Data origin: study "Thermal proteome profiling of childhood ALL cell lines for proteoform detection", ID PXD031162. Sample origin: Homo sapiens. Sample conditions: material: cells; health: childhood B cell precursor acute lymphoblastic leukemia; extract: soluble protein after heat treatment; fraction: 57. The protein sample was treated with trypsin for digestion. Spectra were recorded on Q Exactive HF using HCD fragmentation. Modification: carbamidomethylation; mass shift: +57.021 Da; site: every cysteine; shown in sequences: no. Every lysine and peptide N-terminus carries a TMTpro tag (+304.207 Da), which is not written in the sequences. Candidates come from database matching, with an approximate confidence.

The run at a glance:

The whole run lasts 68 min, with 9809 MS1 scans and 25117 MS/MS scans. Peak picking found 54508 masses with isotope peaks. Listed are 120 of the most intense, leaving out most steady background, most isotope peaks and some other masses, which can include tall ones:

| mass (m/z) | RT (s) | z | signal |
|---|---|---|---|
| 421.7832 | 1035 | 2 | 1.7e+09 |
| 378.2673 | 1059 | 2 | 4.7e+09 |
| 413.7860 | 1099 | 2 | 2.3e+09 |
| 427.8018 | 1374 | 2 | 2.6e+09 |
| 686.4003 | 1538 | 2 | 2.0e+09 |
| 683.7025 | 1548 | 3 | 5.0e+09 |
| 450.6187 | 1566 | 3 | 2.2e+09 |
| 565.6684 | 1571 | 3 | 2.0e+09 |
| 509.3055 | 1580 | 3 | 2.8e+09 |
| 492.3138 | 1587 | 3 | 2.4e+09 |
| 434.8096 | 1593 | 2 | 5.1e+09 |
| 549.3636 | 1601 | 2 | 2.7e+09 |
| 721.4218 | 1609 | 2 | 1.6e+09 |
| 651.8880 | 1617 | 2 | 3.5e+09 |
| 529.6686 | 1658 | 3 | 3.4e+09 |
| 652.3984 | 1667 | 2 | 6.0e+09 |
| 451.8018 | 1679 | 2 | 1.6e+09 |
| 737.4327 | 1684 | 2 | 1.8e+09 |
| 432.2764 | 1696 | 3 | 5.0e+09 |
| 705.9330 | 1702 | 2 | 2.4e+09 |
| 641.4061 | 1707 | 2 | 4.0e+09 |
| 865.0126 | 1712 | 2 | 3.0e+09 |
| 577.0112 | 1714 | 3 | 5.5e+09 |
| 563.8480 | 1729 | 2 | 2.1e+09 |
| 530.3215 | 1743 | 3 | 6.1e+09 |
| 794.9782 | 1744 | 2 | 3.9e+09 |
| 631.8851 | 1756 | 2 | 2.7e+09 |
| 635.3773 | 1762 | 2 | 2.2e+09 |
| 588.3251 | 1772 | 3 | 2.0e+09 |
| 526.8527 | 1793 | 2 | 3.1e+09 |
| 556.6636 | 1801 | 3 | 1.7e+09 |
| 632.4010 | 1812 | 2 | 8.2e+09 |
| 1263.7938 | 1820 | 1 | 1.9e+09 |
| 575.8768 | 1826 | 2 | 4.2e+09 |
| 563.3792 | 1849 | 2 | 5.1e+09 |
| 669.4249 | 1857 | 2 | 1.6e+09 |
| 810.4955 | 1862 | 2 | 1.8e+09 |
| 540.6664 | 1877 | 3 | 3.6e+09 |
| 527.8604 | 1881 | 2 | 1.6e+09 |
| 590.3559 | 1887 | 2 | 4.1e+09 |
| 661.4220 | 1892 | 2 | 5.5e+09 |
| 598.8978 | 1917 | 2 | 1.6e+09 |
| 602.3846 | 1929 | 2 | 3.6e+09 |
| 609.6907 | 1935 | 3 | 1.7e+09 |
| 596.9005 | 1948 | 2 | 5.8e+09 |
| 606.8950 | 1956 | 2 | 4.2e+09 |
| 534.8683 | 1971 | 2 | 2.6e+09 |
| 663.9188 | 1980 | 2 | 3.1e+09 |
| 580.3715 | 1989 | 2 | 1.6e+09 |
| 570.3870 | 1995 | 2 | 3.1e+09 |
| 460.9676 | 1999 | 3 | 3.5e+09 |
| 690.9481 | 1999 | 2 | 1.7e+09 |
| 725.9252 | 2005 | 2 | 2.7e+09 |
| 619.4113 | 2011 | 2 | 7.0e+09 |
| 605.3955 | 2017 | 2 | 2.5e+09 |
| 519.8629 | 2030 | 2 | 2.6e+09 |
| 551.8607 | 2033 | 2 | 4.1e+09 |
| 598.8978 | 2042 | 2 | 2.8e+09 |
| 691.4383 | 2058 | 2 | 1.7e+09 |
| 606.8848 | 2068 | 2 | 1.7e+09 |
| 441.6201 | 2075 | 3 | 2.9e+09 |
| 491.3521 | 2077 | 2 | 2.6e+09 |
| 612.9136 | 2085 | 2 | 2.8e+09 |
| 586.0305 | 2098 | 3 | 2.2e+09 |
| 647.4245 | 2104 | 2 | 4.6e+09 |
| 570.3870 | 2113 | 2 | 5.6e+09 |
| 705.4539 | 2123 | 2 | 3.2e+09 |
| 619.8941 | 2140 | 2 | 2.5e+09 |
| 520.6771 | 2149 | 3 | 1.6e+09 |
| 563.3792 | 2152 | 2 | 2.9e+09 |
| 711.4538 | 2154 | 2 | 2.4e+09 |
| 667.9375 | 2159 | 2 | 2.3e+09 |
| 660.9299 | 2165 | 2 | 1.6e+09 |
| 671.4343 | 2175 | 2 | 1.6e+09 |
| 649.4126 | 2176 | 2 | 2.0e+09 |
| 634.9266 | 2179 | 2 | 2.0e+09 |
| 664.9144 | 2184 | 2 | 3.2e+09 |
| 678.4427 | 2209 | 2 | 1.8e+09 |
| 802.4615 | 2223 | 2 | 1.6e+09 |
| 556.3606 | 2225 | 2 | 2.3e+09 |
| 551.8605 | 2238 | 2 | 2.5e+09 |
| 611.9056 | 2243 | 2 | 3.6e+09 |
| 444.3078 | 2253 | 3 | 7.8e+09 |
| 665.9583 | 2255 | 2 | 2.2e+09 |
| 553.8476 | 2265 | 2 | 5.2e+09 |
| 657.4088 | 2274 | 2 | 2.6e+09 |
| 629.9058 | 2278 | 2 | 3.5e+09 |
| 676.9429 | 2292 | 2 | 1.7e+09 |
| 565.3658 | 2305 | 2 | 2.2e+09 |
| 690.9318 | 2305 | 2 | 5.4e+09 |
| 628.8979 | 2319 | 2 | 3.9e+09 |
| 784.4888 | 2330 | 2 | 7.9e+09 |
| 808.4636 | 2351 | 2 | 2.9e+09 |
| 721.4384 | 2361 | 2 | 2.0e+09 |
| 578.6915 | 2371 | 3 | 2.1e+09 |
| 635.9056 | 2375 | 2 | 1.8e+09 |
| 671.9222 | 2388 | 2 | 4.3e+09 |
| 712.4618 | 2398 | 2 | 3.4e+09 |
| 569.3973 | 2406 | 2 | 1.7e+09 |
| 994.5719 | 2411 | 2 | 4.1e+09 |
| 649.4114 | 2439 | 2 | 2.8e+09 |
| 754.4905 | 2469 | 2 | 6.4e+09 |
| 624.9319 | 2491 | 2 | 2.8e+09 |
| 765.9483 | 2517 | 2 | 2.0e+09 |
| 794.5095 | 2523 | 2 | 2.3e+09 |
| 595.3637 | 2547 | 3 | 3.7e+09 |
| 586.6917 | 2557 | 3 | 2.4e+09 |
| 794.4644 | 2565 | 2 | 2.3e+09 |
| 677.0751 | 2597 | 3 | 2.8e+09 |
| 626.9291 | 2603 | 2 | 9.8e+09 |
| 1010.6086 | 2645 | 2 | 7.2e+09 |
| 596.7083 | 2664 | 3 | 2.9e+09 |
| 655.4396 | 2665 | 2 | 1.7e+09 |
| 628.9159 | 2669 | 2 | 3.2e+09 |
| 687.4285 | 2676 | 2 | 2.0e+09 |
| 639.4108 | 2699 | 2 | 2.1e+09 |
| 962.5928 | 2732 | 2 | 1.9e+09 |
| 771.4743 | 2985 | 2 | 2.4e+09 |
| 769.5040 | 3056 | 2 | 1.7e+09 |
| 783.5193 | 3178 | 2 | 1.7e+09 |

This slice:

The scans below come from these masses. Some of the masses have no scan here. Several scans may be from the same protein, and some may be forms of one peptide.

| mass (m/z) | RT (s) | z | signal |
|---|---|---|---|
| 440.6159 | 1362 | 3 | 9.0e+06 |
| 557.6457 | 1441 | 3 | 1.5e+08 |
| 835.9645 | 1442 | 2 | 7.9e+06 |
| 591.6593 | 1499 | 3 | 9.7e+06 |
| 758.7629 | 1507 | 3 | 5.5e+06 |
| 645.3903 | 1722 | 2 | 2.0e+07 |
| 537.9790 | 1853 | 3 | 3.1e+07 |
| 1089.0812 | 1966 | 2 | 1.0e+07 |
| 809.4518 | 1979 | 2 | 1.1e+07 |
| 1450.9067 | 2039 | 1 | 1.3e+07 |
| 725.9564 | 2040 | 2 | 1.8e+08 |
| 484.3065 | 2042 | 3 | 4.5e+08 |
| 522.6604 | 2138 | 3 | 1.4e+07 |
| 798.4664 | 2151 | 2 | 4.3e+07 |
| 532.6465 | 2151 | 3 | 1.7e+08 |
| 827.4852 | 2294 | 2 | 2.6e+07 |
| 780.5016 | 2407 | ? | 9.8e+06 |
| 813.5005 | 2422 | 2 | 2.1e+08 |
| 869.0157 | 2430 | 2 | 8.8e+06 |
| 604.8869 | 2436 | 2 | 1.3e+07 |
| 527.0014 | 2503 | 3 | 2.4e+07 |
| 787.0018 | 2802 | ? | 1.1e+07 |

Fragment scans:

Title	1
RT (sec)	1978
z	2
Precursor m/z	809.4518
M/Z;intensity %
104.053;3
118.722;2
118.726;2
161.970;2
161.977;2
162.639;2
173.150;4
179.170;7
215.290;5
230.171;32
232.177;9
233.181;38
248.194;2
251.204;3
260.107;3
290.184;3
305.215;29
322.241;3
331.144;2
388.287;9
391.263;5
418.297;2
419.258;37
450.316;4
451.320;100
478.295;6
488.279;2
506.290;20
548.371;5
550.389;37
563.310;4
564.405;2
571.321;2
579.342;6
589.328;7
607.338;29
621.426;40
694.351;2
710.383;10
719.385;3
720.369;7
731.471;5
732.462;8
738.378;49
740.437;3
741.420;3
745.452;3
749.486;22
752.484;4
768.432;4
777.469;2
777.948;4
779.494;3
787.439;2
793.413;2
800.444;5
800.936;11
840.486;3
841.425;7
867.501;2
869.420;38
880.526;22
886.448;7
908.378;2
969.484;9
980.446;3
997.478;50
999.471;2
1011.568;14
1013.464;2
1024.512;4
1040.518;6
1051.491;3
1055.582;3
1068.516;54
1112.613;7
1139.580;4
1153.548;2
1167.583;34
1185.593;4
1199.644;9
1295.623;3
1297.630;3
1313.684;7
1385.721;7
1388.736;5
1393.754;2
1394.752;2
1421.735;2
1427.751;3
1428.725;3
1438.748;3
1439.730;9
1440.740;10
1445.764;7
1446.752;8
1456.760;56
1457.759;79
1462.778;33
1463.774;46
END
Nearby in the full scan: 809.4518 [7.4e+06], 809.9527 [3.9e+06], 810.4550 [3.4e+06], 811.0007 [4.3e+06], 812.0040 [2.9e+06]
Identified fragments: 451.320 = y1 +K | 550.389 = y2 +V | 621.426 = y3 +A | 749.486 = y4 +Q | 880.526 = y5 +M | 1011.568 = y6 +M | 1112.613 = y7 +T | 1199.644 = y8 +S | 419.258 = b1 +N | 506.290 = b2 +S | 607.338 = b3 +T | 738.378 = b4 +M | 869.420 = b5 +M | 997.478 = b6 +Q | 1068.516 = b7 +A | 1167.583 = b8 +V | 731.471 = y4-H2O | 732.462 = y4-NH3 | 488.279 = b2-H2O | 589.328 = b3-H2O | 720.369 = b4-H2O | 980.446 = b6-NH3 | 1051.491 = b7-NH3 | 391.263 = a1 | 478.295 = a2 | 579.342 = a3 | 710.383 = a4 | 841.425 = a5 | 969.484 = a6 | 1040.518 = a7 | 800.444 = p-H2O(2+) | 800.936 = p-NH3(2+) | 260.107 = MQ internal | 331.144 = MQA internal | 104.053 = imm(M) | 305.215 = intact tag
Possible identities: {"NSTMMQAVK": 0.99}
Source protein: mRNA-decapping enzyme 1A (DCP1A, Q9NPI6)

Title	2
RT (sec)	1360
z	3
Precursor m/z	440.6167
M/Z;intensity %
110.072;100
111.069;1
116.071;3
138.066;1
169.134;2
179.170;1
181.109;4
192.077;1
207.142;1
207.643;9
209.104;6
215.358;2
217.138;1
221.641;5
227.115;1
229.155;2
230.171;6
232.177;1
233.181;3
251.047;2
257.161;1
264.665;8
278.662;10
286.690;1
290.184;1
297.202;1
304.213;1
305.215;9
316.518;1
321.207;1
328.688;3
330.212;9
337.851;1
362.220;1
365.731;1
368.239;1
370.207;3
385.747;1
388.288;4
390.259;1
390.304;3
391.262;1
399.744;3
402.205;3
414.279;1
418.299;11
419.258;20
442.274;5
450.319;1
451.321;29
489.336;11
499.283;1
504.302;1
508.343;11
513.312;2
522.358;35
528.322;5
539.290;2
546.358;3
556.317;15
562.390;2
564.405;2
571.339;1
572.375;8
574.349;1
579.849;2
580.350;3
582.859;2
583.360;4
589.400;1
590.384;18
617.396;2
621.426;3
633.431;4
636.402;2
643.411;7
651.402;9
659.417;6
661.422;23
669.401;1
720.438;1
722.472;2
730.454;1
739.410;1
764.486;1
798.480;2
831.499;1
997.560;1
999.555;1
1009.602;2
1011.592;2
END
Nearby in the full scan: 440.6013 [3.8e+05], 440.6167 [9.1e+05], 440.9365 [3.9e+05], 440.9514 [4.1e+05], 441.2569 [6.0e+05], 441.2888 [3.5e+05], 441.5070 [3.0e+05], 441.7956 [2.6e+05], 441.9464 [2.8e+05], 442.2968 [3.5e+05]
Identified fragments: 451.321 = y1 +K | 522.358 = y2 +A | 659.417 = y3 +H | 330.212 = y3(2+) | 730.454 = y4 +A | 365.731 = y4(2+) | 831.499 = y5 +T | 418.299 = b1 +L | 489.336 = b2 +A | 590.384 = b3 +T | 661.422 = b4 +A | 798.480 = b5 +H | 399.744 = b5(2+) | 572.375 = b3-H2O | 643.411 = b4-H2O | 390.304 = a1 | 562.390 = a3 | 633.431 = a4 | 181.109 = AH-CO internal | 209.104 = AH internal | 110.072 = imm(H) | 305.215 = intact tag
Possible identities: {"LATAHAK": 0.99}
Source protein: DNA replication licensing factor MCM3 (MCM3, P25205)

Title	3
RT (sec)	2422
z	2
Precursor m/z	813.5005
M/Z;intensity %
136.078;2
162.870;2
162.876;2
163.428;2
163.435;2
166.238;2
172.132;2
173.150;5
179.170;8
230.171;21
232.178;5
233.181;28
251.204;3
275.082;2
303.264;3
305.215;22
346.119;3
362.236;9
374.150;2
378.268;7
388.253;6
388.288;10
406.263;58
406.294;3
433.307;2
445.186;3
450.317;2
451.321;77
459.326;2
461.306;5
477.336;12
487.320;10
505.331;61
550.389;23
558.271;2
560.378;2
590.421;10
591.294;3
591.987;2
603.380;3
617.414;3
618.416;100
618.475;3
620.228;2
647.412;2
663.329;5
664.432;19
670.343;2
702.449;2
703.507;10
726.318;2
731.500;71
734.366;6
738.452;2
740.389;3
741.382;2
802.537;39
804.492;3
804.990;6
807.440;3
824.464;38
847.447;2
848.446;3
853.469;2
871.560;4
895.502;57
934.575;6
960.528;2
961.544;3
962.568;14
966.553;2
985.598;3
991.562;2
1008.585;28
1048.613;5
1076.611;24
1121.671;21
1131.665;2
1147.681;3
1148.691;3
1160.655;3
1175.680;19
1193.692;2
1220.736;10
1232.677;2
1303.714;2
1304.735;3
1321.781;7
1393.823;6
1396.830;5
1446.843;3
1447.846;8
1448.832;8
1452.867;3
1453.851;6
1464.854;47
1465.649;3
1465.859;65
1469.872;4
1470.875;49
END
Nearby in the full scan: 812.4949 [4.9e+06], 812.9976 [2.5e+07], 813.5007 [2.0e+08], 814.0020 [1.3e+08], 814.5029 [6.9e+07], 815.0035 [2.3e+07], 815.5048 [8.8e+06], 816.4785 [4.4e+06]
Identified fragments: 451.321 = y1 +K | 550.389 = y2 +V | 664.432 = y3 +N | 824.464 = y4 +C | 895.502 = y5 +A | 1008.585 = y6 +I | 1121.671 = y7 +L | 1220.736 = y8 +V | 406.263 = b1 +T | 505.331 = b2 +V | 618.416 = b3 +L | 731.500 = b4 +I | 802.537 = b5 +A | 962.568 = b6 +C | 1076.611 = b7 +N | 1175.680 = b8 +V | 433.307 = y1-H2O | 647.412 = y3-NH3 | 807.440 = y4-NH3 | 991.562 = y6-NH3 | 487.320 = b2-H2O | 378.268 = a1 | 477.336 = a2 | 590.421 = a3 | 703.507 = a4 | 934.575 = a6 | 1048.613 = a7 | 1147.681 = a8 | 804.492 = p-H2O(2+) | 804.990 = p-NH3(2+) | 275.082 = CN internal | 346.119 = ACN internal | 374.150 = CNV internal | 445.186 = ACNV internal | 305.215 = intact tag | 1148.691 = a8 iso1
Possible identities: {"TVLIACNVK": 0.99}
Source protein: DNA replication licensing factor MCM3 (MCM3, P25205)

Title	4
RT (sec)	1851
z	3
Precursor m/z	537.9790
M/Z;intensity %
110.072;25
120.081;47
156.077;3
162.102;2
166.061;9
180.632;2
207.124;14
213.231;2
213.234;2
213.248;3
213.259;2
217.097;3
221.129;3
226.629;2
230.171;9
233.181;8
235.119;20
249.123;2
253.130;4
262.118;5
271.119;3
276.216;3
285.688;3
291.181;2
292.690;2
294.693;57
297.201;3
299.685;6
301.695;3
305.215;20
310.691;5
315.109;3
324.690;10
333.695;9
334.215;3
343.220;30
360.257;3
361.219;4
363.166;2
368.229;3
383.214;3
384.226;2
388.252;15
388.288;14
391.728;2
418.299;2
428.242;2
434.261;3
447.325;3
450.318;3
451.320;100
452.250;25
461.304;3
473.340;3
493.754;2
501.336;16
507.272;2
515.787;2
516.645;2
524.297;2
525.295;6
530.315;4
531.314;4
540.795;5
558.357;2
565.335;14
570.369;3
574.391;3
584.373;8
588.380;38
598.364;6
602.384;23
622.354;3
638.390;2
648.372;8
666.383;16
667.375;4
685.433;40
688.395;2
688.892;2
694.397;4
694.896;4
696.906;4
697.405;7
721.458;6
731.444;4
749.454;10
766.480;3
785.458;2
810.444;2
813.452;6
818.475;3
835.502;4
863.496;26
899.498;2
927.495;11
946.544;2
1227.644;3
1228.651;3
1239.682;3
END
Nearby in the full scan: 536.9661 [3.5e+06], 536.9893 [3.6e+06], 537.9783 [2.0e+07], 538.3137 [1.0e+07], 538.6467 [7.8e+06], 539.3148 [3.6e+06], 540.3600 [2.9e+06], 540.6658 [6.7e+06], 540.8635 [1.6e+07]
Identified fragments: 451.320 = y1 +K | 588.380 = y2 +H | 294.693 = y2(2+) | 685.433 = y3 +P | 343.220 = y3(2+) | 946.544 = y5 +FN | 524.297 = y6(2+) +T | 452.250 = b1 +M[Oxidation] | 565.335 = b2 +L | 666.383 = b3 +T | 813.452 = b4 +F | 927.495 = b5 +N | 570.369 = y2-H2O | 391.728 = y4-NH3(2+) | 515.787 = y6-NH3(2+) | 501.336 = b2-CH4SO | 602.384 = b3-CH4SO | 648.372 = b3-H2O | 749.454 = b4-CH4SO | 863.496 = b5-CH4SO | 638.390 = a3 | 785.458 = a4 | 899.498 = a5 | 516.645 = p-CH4SO(3+) | 207.124 = PH-CO internal | 221.129 = TF-CO internal | 235.119 = PH internal | 249.123 = TF internal | 262.118 = FN internal | 363.166 = TFN internal | 110.072 = imm(H) | 120.081 = imm(F) | 305.215 = intact tag
Possible identities: {"M[Oxidation]LTFNPHK": 0.99}
Source protein: Mitogen-activated protein kinase 1 (MAPK1, P28482) (or a close relative)

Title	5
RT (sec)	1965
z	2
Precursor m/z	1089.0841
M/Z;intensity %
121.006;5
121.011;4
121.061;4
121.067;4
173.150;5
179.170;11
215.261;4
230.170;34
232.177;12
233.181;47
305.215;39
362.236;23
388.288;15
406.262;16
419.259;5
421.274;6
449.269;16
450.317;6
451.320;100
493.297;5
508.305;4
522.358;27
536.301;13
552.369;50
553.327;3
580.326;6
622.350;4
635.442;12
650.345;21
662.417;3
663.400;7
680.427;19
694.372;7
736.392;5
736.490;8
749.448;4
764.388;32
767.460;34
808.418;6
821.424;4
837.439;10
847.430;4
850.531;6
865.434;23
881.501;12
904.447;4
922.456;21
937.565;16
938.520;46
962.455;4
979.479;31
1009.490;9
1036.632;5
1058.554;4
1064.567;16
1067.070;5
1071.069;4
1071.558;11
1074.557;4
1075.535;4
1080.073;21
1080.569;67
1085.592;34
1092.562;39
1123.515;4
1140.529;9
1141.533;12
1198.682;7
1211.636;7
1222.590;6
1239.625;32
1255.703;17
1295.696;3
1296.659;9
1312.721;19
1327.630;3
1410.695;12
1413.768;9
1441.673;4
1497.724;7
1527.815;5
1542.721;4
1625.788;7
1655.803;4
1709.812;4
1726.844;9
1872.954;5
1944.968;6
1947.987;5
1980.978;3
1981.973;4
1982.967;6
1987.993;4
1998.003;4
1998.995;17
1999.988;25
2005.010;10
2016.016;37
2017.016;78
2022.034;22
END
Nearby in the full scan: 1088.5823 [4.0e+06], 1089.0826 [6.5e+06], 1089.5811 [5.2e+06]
Identified fragments: 451.320 = y1 +K | 522.358 = y2 +A | 635.442 = y3 +L | 736.490 = y4 +T | 850.531 = y5 +N | 937.565 = y6 +S | 1036.632 = y7 +V | 406.262 = b1 +T | 493.297 = b2 +S | 580.326 = b3 +S | 694.372 = b4 +N | 808.418 = b5 +N | 922.456 = b6 +N | 1009.490 = b7 +S | 1140.529 = b8 +M | 904.447 = b6-H2O | 1080.073 = p-NH3(2+) | 305.215 = intact tag | 1080.569 = p-NH3(2+) iso1 | 1141.533 = b8 iso1
Possible identities: {"TSSNNNSMVSNTLAK selected as M+1": 0.99}
Source protein: Nibrin (NBN, O60934)

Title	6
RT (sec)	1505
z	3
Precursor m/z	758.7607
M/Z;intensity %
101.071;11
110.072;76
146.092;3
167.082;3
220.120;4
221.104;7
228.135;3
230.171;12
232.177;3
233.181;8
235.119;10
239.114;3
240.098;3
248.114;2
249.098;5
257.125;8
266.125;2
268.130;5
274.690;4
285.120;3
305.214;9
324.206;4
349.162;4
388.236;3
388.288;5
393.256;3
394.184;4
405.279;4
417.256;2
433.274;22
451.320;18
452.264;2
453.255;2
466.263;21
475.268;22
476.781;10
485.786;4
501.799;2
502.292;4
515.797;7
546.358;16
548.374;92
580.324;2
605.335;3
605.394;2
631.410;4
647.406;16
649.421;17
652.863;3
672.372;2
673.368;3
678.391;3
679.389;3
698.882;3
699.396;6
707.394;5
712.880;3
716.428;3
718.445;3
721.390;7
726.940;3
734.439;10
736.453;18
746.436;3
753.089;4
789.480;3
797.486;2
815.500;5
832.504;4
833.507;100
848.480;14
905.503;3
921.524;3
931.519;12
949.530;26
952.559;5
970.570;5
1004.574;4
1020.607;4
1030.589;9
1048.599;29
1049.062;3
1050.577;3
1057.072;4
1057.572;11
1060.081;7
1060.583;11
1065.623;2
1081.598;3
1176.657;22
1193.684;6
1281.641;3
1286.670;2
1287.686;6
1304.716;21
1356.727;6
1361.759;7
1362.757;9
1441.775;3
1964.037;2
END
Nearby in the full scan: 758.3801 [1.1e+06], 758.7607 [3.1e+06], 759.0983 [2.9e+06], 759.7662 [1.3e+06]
Identified fragments: 451.320 = y1 +K | 548.374 = y2 +P | 274.690 = y2(2+) | 649.421 = y3 +T | 736.453 = y4 +S | 833.507 = y5 +P | 417.256 = y5(2+) | 970.570 = y6 +H | 485.786 = y6(2+) | 433.274 = b1 +Q | 546.358 = b2 +L | 647.406 = b3 +T | 734.439 = b4 +S | 848.480 = b5 +N | 949.530 = b6 +T | 1048.599 = b7 +V | 1176.657 = b8 +Q | 1304.716 = b9 +Q | 1441.775 = b10 +H | 721.390 = b10(2+) | 631.410 = y3-H2O | 718.445 = y4-H2O | 815.500 = y5-H2O | 952.559 = y6-H2O | 476.781 = y6-H2O(2+) | 1081.598 = y7-NH3 | 605.335 = y8-NH3(2+) | 716.428 = b4-H2O | 931.519 = b6-H2O | 1030.589 = b7-H2O | 1287.686 = b9-NH3 | 712.880 = b10-NH3(2+) | 405.279 = a1 | 1020.607 = a7 | 753.089 = p-NH3(3+) | 228.135 = VQ internal | 235.119 = HP internal | 257.125 = QQ internal | 266.125 = QH internal | 394.184 = QQH internal | 101.071 = imm(Q) | 110.072 = imm(H) | 305.214 = intact tag
Possible identities: {"QLTSNTVQQHPSTPK": 0.99}
Source protein: Nuclear factor of activated T-cells 5 (NFAT5, O94916)

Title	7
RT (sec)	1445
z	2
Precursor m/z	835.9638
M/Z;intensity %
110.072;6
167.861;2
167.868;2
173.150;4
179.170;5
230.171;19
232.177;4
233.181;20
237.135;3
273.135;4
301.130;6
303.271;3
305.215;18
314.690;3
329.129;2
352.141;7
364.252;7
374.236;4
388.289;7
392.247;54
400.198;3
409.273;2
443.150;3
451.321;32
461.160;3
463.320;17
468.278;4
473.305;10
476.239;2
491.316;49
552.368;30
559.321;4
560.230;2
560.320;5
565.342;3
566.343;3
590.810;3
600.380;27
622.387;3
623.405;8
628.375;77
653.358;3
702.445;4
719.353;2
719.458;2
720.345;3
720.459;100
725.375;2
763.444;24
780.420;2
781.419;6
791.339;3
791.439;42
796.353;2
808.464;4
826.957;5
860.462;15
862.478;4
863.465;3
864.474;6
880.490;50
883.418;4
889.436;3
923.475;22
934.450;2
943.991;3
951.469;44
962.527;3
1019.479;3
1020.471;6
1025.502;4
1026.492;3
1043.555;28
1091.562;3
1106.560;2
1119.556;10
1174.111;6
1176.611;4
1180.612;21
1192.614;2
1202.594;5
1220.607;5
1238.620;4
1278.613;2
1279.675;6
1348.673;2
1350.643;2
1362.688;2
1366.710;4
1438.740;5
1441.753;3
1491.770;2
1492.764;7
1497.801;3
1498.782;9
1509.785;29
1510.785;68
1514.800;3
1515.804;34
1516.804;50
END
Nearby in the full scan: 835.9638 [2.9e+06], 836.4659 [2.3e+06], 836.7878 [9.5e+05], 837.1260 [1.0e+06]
Identified fragments: 451.321 = y1 +K | 552.368 = y2 +T | 623.405 = y3 +A | 720.459 = y4 +P | 880.490 = y5 +C | 1043.555 = y6 +Y | 1180.612 = y7 +H | 590.810 = y7(2+) | 1279.675 = y8 +V | 392.247 = b1 +S | 491.316 = b2 +V | 628.375 = b3 +H | 791.439 = b4 +Y | 951.469 = b5 +C | 476.239 = b5(2+) | 1119.556 = b7 +PA | 1220.607 = b8 +T | 702.445 = y4-H2O | 862.478 = y5-H2O | 863.465 = y5-NH3 | 473.305 = b2-H2O | 1202.594 = b8-H2O | 364.252 = a1 | 463.320 = a2 | 600.380 = a3 | 763.444 = a4 | 923.475 = a5 | 1091.562 = a7 | 1192.614 = a8 | 826.957 = p-H2O(2+) | 237.135 = VH internal | 273.135 = HY-CO internal | 301.130 = HY internal | 329.129 = CPA internal | 400.198 = VHY internal | 461.160 = HYC internal | 560.230 = VHYC internal | 110.072 = imm(H) | 305.215 = intact tag
Possible identities: {"SVHYCPATK": 0.99}
Source protein: DNA replication licensing factor MCM3 (MCM3, P25205)

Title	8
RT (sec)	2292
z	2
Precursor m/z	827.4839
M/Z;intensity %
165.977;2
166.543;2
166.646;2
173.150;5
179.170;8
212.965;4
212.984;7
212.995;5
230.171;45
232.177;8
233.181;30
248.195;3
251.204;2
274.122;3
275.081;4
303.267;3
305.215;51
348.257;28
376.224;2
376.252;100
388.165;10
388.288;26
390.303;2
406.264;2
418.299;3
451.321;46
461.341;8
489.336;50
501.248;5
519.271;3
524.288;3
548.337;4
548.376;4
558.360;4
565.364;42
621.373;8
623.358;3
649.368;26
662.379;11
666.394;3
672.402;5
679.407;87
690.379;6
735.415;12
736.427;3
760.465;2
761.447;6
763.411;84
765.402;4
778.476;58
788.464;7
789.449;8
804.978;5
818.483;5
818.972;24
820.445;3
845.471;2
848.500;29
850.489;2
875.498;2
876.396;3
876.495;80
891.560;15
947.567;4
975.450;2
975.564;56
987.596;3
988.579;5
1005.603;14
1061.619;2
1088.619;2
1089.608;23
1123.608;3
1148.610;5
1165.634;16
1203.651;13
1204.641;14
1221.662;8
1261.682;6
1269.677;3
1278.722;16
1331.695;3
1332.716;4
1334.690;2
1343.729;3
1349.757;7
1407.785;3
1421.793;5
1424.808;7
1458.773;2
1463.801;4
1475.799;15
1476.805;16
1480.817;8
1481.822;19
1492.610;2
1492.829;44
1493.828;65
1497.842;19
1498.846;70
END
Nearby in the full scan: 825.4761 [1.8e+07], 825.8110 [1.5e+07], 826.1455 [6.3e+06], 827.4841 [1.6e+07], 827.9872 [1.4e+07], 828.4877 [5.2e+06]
Identified fragments: 451.321 = y1 +K | 565.364 = y2 +N | 679.407 = y3 +N | 778.476 = y4 +V | 891.560 = y5 +I | 1005.603 = y6 +N | 1165.634 = y7 +C | 1278.722 = y8 +L | 376.252 = b1 +A | 489.336 = b2 +L | 649.368 = b3 +C | 763.411 = b4 +N | 876.495 = b5 +I | 975.564 = b6 +V | 1089.608 = b7 +N | 1203.651 = b8 +N | 548.337 = y2-NH3 | 662.379 = y3-NH3 | 760.465 = y4-H2O | 761.447 = y4-NH3 | 988.579 = y6-NH3 | 1148.610 = y7-NH3 | 1261.682 = y8-NH3 | 348.257 = a1 | 461.341 = a2 | 621.373 = a3 | 735.415 = a4 | 848.500 = a5 | 947.567 = a6 | 1061.619 = a7 | 818.483 = p-H2O(2+) | 818.972 = p-NH3(2+) | 274.122 = LC internal | 275.081 = CN internal | 388.165 = LCN internal | 501.248 = LCNI internal | 305.215 = intact tag
Possible identities: {"ALCNIVNNK": 0.99}
Source protein: Checkpoint protein HUS1 (HUS1, O60921)

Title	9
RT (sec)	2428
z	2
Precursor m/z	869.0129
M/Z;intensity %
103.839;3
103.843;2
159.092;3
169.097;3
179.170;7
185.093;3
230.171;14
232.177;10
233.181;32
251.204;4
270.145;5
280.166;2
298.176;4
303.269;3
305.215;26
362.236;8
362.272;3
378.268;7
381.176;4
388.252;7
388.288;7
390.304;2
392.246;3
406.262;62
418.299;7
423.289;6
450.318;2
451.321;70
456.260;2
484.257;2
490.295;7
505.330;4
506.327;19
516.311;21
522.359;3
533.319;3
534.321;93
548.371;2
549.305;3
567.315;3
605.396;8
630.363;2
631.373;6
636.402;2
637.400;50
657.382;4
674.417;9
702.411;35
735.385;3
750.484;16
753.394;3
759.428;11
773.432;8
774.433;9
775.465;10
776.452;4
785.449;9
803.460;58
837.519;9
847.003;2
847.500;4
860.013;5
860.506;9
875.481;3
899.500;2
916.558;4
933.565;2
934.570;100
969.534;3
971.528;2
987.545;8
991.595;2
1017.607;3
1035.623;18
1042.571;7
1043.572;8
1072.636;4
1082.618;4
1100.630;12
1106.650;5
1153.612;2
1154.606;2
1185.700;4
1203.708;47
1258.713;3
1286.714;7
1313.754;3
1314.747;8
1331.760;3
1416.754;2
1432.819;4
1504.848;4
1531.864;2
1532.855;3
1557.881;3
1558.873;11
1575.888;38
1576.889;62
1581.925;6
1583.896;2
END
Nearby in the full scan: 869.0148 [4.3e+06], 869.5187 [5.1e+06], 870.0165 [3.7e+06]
Identified fragments: 451.321 = y1 +K | 637.400 = y2 +W | 750.484 = y3 +L | 837.519 = y4 +S | 934.570 = y5 +P | 1035.623 = y6 +T | 1106.650 = y7 +A | 1203.708 = y8 +P | 1331.760 = y9 +Q | 406.262 = b1 +T | 534.321 = b2 +Q | 631.373 = b3 +P | 702.411 = b4 +A | 803.460 = b5 +T | 987.545 = b7 +PS | 1100.630 = b8 +L | 1286.714 = b9 +W | 916.558 = y5-H2O | 1017.607 = y6-H2O | 1185.700 = y8-H2O | 1313.754 = y9-H2O | 1314.747 = y9-NH3 | 657.382 = y9-H2O(2+) | 516.311 = b2-H2O | 785.449 = b5-H2O | 969.534 = b7-H2O | 1082.618 = b8-H2O | 378.268 = a1 | 506.327 = a2 | 674.417 = a4 | 775.465 = a5 | 1072.636 = a8 | 1258.713 = a9 | 860.013 = p-H2O(2+) | 860.506 = p-NH3(2+) | 169.097 = PA internal | 185.093 = PS internal | 270.145 = PAT internal | 280.166 = PSL-H2O internal | 298.176 = PSL internal | 484.257 = PSLW internal | 567.315 = PATPSL internal | 159.092 = imm(W) | 305.215 = intact tag
Possible identities: {"TQPATPSLWK": 0.99}
Source protein: Nibrin (NBN, O60934)

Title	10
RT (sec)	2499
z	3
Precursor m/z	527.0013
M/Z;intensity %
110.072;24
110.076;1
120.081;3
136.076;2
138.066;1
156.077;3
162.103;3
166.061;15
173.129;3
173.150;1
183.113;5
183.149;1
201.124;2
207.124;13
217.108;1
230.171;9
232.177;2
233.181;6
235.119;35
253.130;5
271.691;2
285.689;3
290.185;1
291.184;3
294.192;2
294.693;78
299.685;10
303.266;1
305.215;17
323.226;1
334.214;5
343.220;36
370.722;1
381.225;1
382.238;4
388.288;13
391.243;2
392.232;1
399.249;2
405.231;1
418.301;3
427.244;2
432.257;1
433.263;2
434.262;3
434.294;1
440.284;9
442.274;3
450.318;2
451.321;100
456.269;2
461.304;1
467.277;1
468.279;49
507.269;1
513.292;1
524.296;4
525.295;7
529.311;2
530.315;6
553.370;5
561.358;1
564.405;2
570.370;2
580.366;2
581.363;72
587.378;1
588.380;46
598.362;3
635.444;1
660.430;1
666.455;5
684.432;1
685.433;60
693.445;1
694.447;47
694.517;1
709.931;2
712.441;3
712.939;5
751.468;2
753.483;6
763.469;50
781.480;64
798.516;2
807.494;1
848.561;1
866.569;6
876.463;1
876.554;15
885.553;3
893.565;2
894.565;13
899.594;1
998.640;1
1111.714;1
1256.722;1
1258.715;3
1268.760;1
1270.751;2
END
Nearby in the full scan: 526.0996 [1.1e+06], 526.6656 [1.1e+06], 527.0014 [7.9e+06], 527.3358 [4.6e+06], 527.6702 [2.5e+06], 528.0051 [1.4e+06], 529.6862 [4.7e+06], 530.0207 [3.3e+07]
Identified fragments: 451.321 = y1 +K | 588.380 = y2 +H | 294.693 = y2(2+) | 685.433 = y3 +P | 343.220 = y3(2+) | 798.516 = y4 +L | 885.553 = y5 +S | 998.640 = y6 +L | 1111.714 = y7 +L | 468.279 = b1 +Y | 581.363 = b2 +L | 694.447 = b3 +L | 781.480 = b4 +S | 894.565 = b5 +L | 434.294 = y1-NH3 | 570.370 = y2-H2O | 763.469 = b4-H2O | 876.554 = b5-H2O | 440.284 = a1 | 553.370 = a2 | 666.455 = a3 | 753.483 = a4 | 866.569 = a5 | 173.129 = LS-CO internal | 183.113 = LS-H2O internal | 201.124 = LS internal | 207.124 = PH-CO internal | 235.119 = PH internal | 110.072 = imm(H) | 136.076 = imm(Y) | 305.215 = intact tag
Possible identities: {"YLLSLPHK": 0.99}
Source protein: Mitogen-activated protein kinase 1 (MAPK1, P28482)

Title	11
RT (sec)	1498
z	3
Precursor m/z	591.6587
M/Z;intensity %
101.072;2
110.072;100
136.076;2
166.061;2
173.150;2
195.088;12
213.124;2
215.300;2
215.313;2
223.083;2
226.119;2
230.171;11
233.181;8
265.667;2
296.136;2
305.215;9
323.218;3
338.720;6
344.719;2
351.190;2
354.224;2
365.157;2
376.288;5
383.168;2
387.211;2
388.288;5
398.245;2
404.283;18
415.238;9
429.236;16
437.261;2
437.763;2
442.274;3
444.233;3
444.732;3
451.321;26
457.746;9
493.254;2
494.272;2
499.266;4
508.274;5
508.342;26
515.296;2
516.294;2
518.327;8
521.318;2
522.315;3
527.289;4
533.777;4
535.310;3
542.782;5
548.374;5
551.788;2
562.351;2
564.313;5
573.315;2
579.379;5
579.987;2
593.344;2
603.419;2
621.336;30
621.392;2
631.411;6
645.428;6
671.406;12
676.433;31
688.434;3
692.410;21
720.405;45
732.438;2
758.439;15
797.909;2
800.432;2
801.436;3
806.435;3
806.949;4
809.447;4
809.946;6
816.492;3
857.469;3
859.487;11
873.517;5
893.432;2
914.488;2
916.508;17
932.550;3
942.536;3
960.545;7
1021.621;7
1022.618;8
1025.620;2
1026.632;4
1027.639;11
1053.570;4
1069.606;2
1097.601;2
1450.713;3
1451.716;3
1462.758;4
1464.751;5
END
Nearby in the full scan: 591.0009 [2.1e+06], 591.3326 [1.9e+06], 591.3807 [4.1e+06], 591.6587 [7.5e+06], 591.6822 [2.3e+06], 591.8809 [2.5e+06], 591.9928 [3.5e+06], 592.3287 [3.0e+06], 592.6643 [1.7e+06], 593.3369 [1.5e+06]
Identified fragments: 451.321 = y1 +K | 508.342 = y2 +G | 671.406 = y3 +Y | 758.439 = y4 +S | 859.487 = y5 +T | 916.508 = y6 +G | 1053.570 = y7 +H | 527.289 = y7(2+) | 404.283 = b1 +V | 564.313 = b2 +C | 621.336 = b3 +G | 720.405 = b4 +V | 857.469 = b5 +H | 429.236 = b5(2+) | 914.488 = b6 +G | 457.746 = b6(2+) | 508.274 = b7(2+) +T | 551.788 = b8(2+) +S | 499.266 = b7-H2O(2+) | 542.782 = b8-H2O(2+) | 376.288 = a1 | 593.344 = a3 | 692.410 = a4 | 195.088 = HG internal | 296.136 = HGT internal | 383.168 = HGTS internal | 110.072 = imm(H) | 136.076 = imm(Y) | 305.215 = intact tag
Possible identities: {"VCGVHGTSYGK": 0.99}
Source protein: Protein mono-ADP-ribosyltransferase PARP12 (PARP12, Q9H0J9)
Probable second peptide in the scan: VNIGQGSHPQK [z=3] - 518.327 = b2 | 579.379 = y2 | 631.411 = b3 | 676.433 = y3 | 688.434 = b4 | 816.492 = b5 | 873.517 = b6 | 960.545 = b7 | 1097.601 = b8

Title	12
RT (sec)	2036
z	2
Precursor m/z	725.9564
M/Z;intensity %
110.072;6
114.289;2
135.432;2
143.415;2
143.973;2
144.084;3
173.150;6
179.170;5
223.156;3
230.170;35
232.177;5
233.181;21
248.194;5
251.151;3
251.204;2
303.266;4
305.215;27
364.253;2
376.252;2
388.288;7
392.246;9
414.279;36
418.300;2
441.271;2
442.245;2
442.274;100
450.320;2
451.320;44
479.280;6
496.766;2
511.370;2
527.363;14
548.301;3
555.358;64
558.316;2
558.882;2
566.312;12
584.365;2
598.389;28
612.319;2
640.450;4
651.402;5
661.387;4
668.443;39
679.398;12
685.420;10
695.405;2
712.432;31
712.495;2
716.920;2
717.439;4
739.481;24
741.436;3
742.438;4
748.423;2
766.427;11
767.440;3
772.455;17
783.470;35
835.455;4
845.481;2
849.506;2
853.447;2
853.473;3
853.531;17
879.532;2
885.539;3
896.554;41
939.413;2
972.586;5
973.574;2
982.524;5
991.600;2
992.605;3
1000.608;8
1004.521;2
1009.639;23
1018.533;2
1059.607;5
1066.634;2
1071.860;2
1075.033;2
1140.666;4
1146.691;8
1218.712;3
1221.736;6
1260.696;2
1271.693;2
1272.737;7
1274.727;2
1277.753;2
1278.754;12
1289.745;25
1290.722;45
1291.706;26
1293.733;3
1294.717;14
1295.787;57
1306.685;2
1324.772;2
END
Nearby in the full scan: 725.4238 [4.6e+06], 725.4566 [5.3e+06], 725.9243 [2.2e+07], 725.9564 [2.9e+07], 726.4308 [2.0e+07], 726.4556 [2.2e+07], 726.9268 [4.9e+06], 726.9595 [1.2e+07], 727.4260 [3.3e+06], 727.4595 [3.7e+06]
Identified fragments: 451.320 = y1 +K | 598.389 = y2 +F | 712.432 = y3 +N | 783.470 = y4 +A | 896.554 = y5 +L | 1009.639 = y6 +I | 442.274 = b1 +H | 555.358 = b2 +I | 668.443 = b3 +L | 739.481 = b4 +A | 853.531 = b5 +N | 695.405 = y3-NH3 | 879.532 = y5-NH3 | 992.605 = y6-NH3 | 414.279 = a1 | 527.363 = a2 | 640.450 = a3 | 717.439 = p-NH3(2+) | 110.072 = imm(H) | 305.215 = intact tag
Possible identities: {"HILANFK": 0.99}
Source protein: Translationally-controlled tumor protein (TPT1, P13693) (or a close relative)
Probable second peptide in the scan: SSSISSFK [z=2] - 479.280 = b2 | 566.312 = b3 | 679.398 = b4 | 685.420 = y3 | 766.427 = b5 | 772.455 = y4 | 885.539 = y5 | 1059.607 = y7

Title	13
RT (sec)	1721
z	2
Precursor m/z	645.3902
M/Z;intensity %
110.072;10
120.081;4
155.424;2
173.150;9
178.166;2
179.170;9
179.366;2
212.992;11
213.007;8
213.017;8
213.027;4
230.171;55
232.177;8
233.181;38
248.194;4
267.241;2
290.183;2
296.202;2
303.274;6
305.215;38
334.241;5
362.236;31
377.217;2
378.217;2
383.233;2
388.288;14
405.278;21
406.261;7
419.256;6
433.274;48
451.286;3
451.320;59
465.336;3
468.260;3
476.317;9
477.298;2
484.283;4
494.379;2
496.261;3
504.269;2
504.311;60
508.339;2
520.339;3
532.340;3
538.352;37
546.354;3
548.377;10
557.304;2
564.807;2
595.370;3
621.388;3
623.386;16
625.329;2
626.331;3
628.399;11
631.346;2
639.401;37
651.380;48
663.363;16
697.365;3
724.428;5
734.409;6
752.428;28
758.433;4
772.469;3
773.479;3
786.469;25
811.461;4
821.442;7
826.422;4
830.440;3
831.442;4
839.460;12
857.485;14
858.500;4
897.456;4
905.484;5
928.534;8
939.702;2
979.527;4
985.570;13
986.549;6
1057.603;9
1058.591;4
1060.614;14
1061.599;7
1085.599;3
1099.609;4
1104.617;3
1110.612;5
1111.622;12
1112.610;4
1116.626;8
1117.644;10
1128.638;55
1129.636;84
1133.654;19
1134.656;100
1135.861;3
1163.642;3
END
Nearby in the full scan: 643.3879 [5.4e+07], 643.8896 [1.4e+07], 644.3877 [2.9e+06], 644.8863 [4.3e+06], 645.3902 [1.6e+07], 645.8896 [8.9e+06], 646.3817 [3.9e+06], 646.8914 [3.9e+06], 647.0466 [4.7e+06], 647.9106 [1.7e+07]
Identified fragments: 451.320 = y1 +K | 538.352 = y2 +S | 639.401 = y3 +T | 786.469 = y4 +F | 362.236 = b1 +G | 433.274 = b2 +A | 504.311 = b3 +A | 651.380 = b4 +F | 752.428 = b5 +T | 839.460 = b6 +S | 520.339 = y2-H2O | 621.388 = y3-H2O | 821.442 = b6-H2O | 334.241 = a1 | 405.278 = a2 | 476.317 = a3 | 623.386 = a4 | 724.428 = a5 | 811.461 = a6 | 120.081 = imm(F) | 305.215 = intact tag
Possible identities: {"GAAFTSK": 0.99}
Source protein: Cullin-4A (CUL4A, Q13619) (or a close relative)

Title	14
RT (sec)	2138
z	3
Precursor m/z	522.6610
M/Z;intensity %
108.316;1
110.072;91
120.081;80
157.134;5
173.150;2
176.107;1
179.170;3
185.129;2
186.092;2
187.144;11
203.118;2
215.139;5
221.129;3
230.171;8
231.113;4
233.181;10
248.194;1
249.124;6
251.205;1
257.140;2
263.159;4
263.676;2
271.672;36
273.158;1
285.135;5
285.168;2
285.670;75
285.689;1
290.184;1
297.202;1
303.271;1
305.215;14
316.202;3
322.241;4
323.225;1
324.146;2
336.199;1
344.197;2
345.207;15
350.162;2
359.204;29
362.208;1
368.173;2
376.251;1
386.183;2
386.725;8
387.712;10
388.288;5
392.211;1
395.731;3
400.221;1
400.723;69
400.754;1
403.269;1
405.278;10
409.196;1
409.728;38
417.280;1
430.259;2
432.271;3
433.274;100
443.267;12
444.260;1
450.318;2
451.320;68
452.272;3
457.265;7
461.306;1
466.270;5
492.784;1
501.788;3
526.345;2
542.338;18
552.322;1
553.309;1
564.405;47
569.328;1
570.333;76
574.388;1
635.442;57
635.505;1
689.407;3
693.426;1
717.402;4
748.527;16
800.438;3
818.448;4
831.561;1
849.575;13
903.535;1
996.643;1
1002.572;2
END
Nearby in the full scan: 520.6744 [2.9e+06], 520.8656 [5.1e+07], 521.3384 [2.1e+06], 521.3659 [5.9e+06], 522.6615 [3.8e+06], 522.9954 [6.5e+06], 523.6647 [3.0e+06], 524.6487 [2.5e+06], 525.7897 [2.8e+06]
Identified fragments: 451.320 = y1 +K | 564.405 = y2 +L | 635.442 = y3 +A | 748.527 = y4 +I | 849.575 = y5 +T | 996.643 = y6 +F | 433.274 = b1 +Q | 570.333 = b2 +H | 285.670 = b2(2+) | 717.402 = b3 +F | 359.204 = b3(2+) | 818.448 = b4 +T | 409.728 = b4(2+) | 466.270 = b5(2+) +I | 1002.572 = b6 +A | 501.788 = b6(2+) | 831.561 = y5-H2O | 552.322 = b2-H2O | 553.309 = b2-NH3 | 800.438 = b4-H2O | 400.723 = b4-H2O(2+) | 457.265 = b5-H2O(2+) | 492.784 = b6-H2O(2+) | 405.278 = a1 | 542.338 = a2 | 689.407 = a3 | 157.134 = IA-CO internal | 185.129 = IA internal | 187.144 = TI-CO internal | 215.139 = TI internal | 221.129 = FT-CO internal | 231.113 = FT-H2O internal | 249.124 = FT internal | 257.140 = HF-CO internal | 285.135 = HF internal | 344.197 = FTI-H2O internal | 362.208 = FTI internal | 368.173 = HFT-H2O internal | 386.183 = HFT internal | 110.072 = imm(H) | 120.081 = imm(F) | 305.215 = intact tag
Possible identities: {"QHFTIALK": 0.99}
Source protein: E3 ubiquitin-protein ligase RNF31 (RNF31, Q96EP0)

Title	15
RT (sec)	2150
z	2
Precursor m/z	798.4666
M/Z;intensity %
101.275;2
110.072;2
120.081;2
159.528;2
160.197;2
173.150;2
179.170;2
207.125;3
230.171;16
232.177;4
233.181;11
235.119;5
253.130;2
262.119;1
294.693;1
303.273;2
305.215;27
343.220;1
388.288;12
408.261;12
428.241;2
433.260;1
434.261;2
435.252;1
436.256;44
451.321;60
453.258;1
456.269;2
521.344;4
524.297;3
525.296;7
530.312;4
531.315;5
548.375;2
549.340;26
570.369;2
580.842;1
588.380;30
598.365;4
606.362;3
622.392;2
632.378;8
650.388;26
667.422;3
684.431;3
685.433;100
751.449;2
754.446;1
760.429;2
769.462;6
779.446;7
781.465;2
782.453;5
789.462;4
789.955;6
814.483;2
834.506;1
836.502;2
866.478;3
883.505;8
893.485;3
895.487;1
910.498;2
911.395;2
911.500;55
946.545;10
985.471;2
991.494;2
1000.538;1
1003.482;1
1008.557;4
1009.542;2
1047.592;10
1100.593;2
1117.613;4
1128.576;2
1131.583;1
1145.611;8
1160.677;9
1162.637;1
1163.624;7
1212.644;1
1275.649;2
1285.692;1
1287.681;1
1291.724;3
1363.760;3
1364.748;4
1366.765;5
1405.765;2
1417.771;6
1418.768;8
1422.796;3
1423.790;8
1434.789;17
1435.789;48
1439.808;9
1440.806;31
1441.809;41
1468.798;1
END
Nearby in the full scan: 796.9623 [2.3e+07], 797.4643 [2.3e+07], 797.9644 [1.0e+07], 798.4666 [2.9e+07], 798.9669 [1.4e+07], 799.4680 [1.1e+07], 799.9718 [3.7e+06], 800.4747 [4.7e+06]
Relative to scan 4, the neutral mass is about 16.00 Da lighter. Recurring here: that scan's y1, y2, y3, y5 and y6(2+). Moved by the same mass: scan 4's b1 to 436.256, b2 to 549.340, b3 to 650.388, b5 to 911.500.
Identified fragments: 451.321 = y1 +K | 588.380 = y2 +H | 685.433 = y3 +P | 946.545 = y5 +FN | 1047.592 = y6 +T | 524.297 = y6(2+) | 1160.677 = y7 +L | 580.842 = y7(2+) | 436.256 = b1 +M | 549.340 = b2 +L | 650.388 = b3 +T | 911.500 = b5 +FN | 1008.557 = b6 +P | 1145.611 = b7 +H | 570.369 = y2-H2O | 667.422 = y3-H2O | 781.465 = y4-H2O | 782.453 = y4-NH3 | 632.378 = b3-H2O | 779.446 = b4-H2O | 893.485 = b5-H2O | 1128.576 = b7-NH3 | 408.261 = a1 | 521.344 = a2 | 622.392 = a3 | 883.505 = a5 | 1117.613 = a7 | 789.462 = p-H2O(2+) | 789.955 = p-NH3(2+) | 207.125 = PH-CO internal | 235.119 = PH internal | 262.119 = FN internal | 110.072 = imm(H) | 120.081 = imm(F) | 305.215 = intact tag
Possible identities: {"MLTFNPHK": 0.98}
Source protein: Mitogen-activated protein kinase 1 (MAPK1, P28482) (or a close relative)

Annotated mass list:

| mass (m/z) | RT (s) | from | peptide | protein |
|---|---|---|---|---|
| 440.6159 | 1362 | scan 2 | LATAHAK | MCM3 |
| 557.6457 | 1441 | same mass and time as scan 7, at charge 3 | SVHYCPATK | MCM3 |
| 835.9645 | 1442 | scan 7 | SVHYCPATK | MCM3 |
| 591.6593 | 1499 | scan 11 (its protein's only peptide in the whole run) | VCGVHGTSYGK | PARP12 (rests on one peptide) |
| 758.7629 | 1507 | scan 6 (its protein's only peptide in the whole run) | QLTSNTVQQHPSTPK | NFAT5 (rests on one peptide) |
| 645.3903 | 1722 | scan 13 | GAAFTSK | CUL4A (or a close relative) |
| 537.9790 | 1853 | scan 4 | M[Oxidation]LTFNPHK | MAPK1 (or a close relative) |
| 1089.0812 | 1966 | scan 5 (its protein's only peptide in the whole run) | TSSNNNSMVSNTLAK selected as M+1 | NBN (rests on one peptide) |
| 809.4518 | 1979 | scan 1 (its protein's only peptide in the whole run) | NSTMMQAVK | DCP1A (rests on one peptide) |
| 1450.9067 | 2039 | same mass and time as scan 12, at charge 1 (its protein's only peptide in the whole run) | HILANFK | TPT1 (or a close relative) (rests on one peptide) |
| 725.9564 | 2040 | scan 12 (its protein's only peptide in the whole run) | HILANFK | TPT1 (or a close relative) (rests on one peptide) |
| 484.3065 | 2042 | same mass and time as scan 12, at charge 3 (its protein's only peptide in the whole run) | HILANFK | TPT1 (or a close relative) (rests on one peptide) |
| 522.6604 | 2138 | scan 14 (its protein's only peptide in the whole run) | QHFTIALK | RNF31 (rests on one peptide) |
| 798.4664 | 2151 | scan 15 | MLTFNPHK | MAPK1 (or a close relative) |
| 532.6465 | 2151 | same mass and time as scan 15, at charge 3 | MLTFNPHK | MAPK1 (or a close relative) |
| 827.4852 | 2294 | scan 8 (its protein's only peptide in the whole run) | ALCNIVNNK | HUS1 (rests on one peptide) |
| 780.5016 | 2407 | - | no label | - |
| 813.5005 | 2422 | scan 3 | TVLIACNVK | MCM3 |
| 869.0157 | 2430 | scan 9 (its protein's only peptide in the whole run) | TQPATPSLWK | NBN (rests on one peptide) |
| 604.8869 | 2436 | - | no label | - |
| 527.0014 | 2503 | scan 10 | YLLSLPHK | MAPK1 |
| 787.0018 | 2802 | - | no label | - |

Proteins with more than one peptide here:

- Scans 2, 3 and 7: 3 peptides of DNA replication licensing factor MCM3 (MCM3, P25205). These scans cover residues 144-152, 258-266 and 624-630 of its 808 residues.
- Scans 4, 10 and 15: 2 peptides of Mitogen-activated protein kinase 1 (MAPK1, P28482). These scans cover residues 263-270 and 293-300 of its 360 residues. 1 of the peptides could also come from a close relative.
- Scans 5 and 9: 2 peptides of Nibrin (NBN, O60934). These scans cover residues 409-423 and 493-502 of its 754 residues.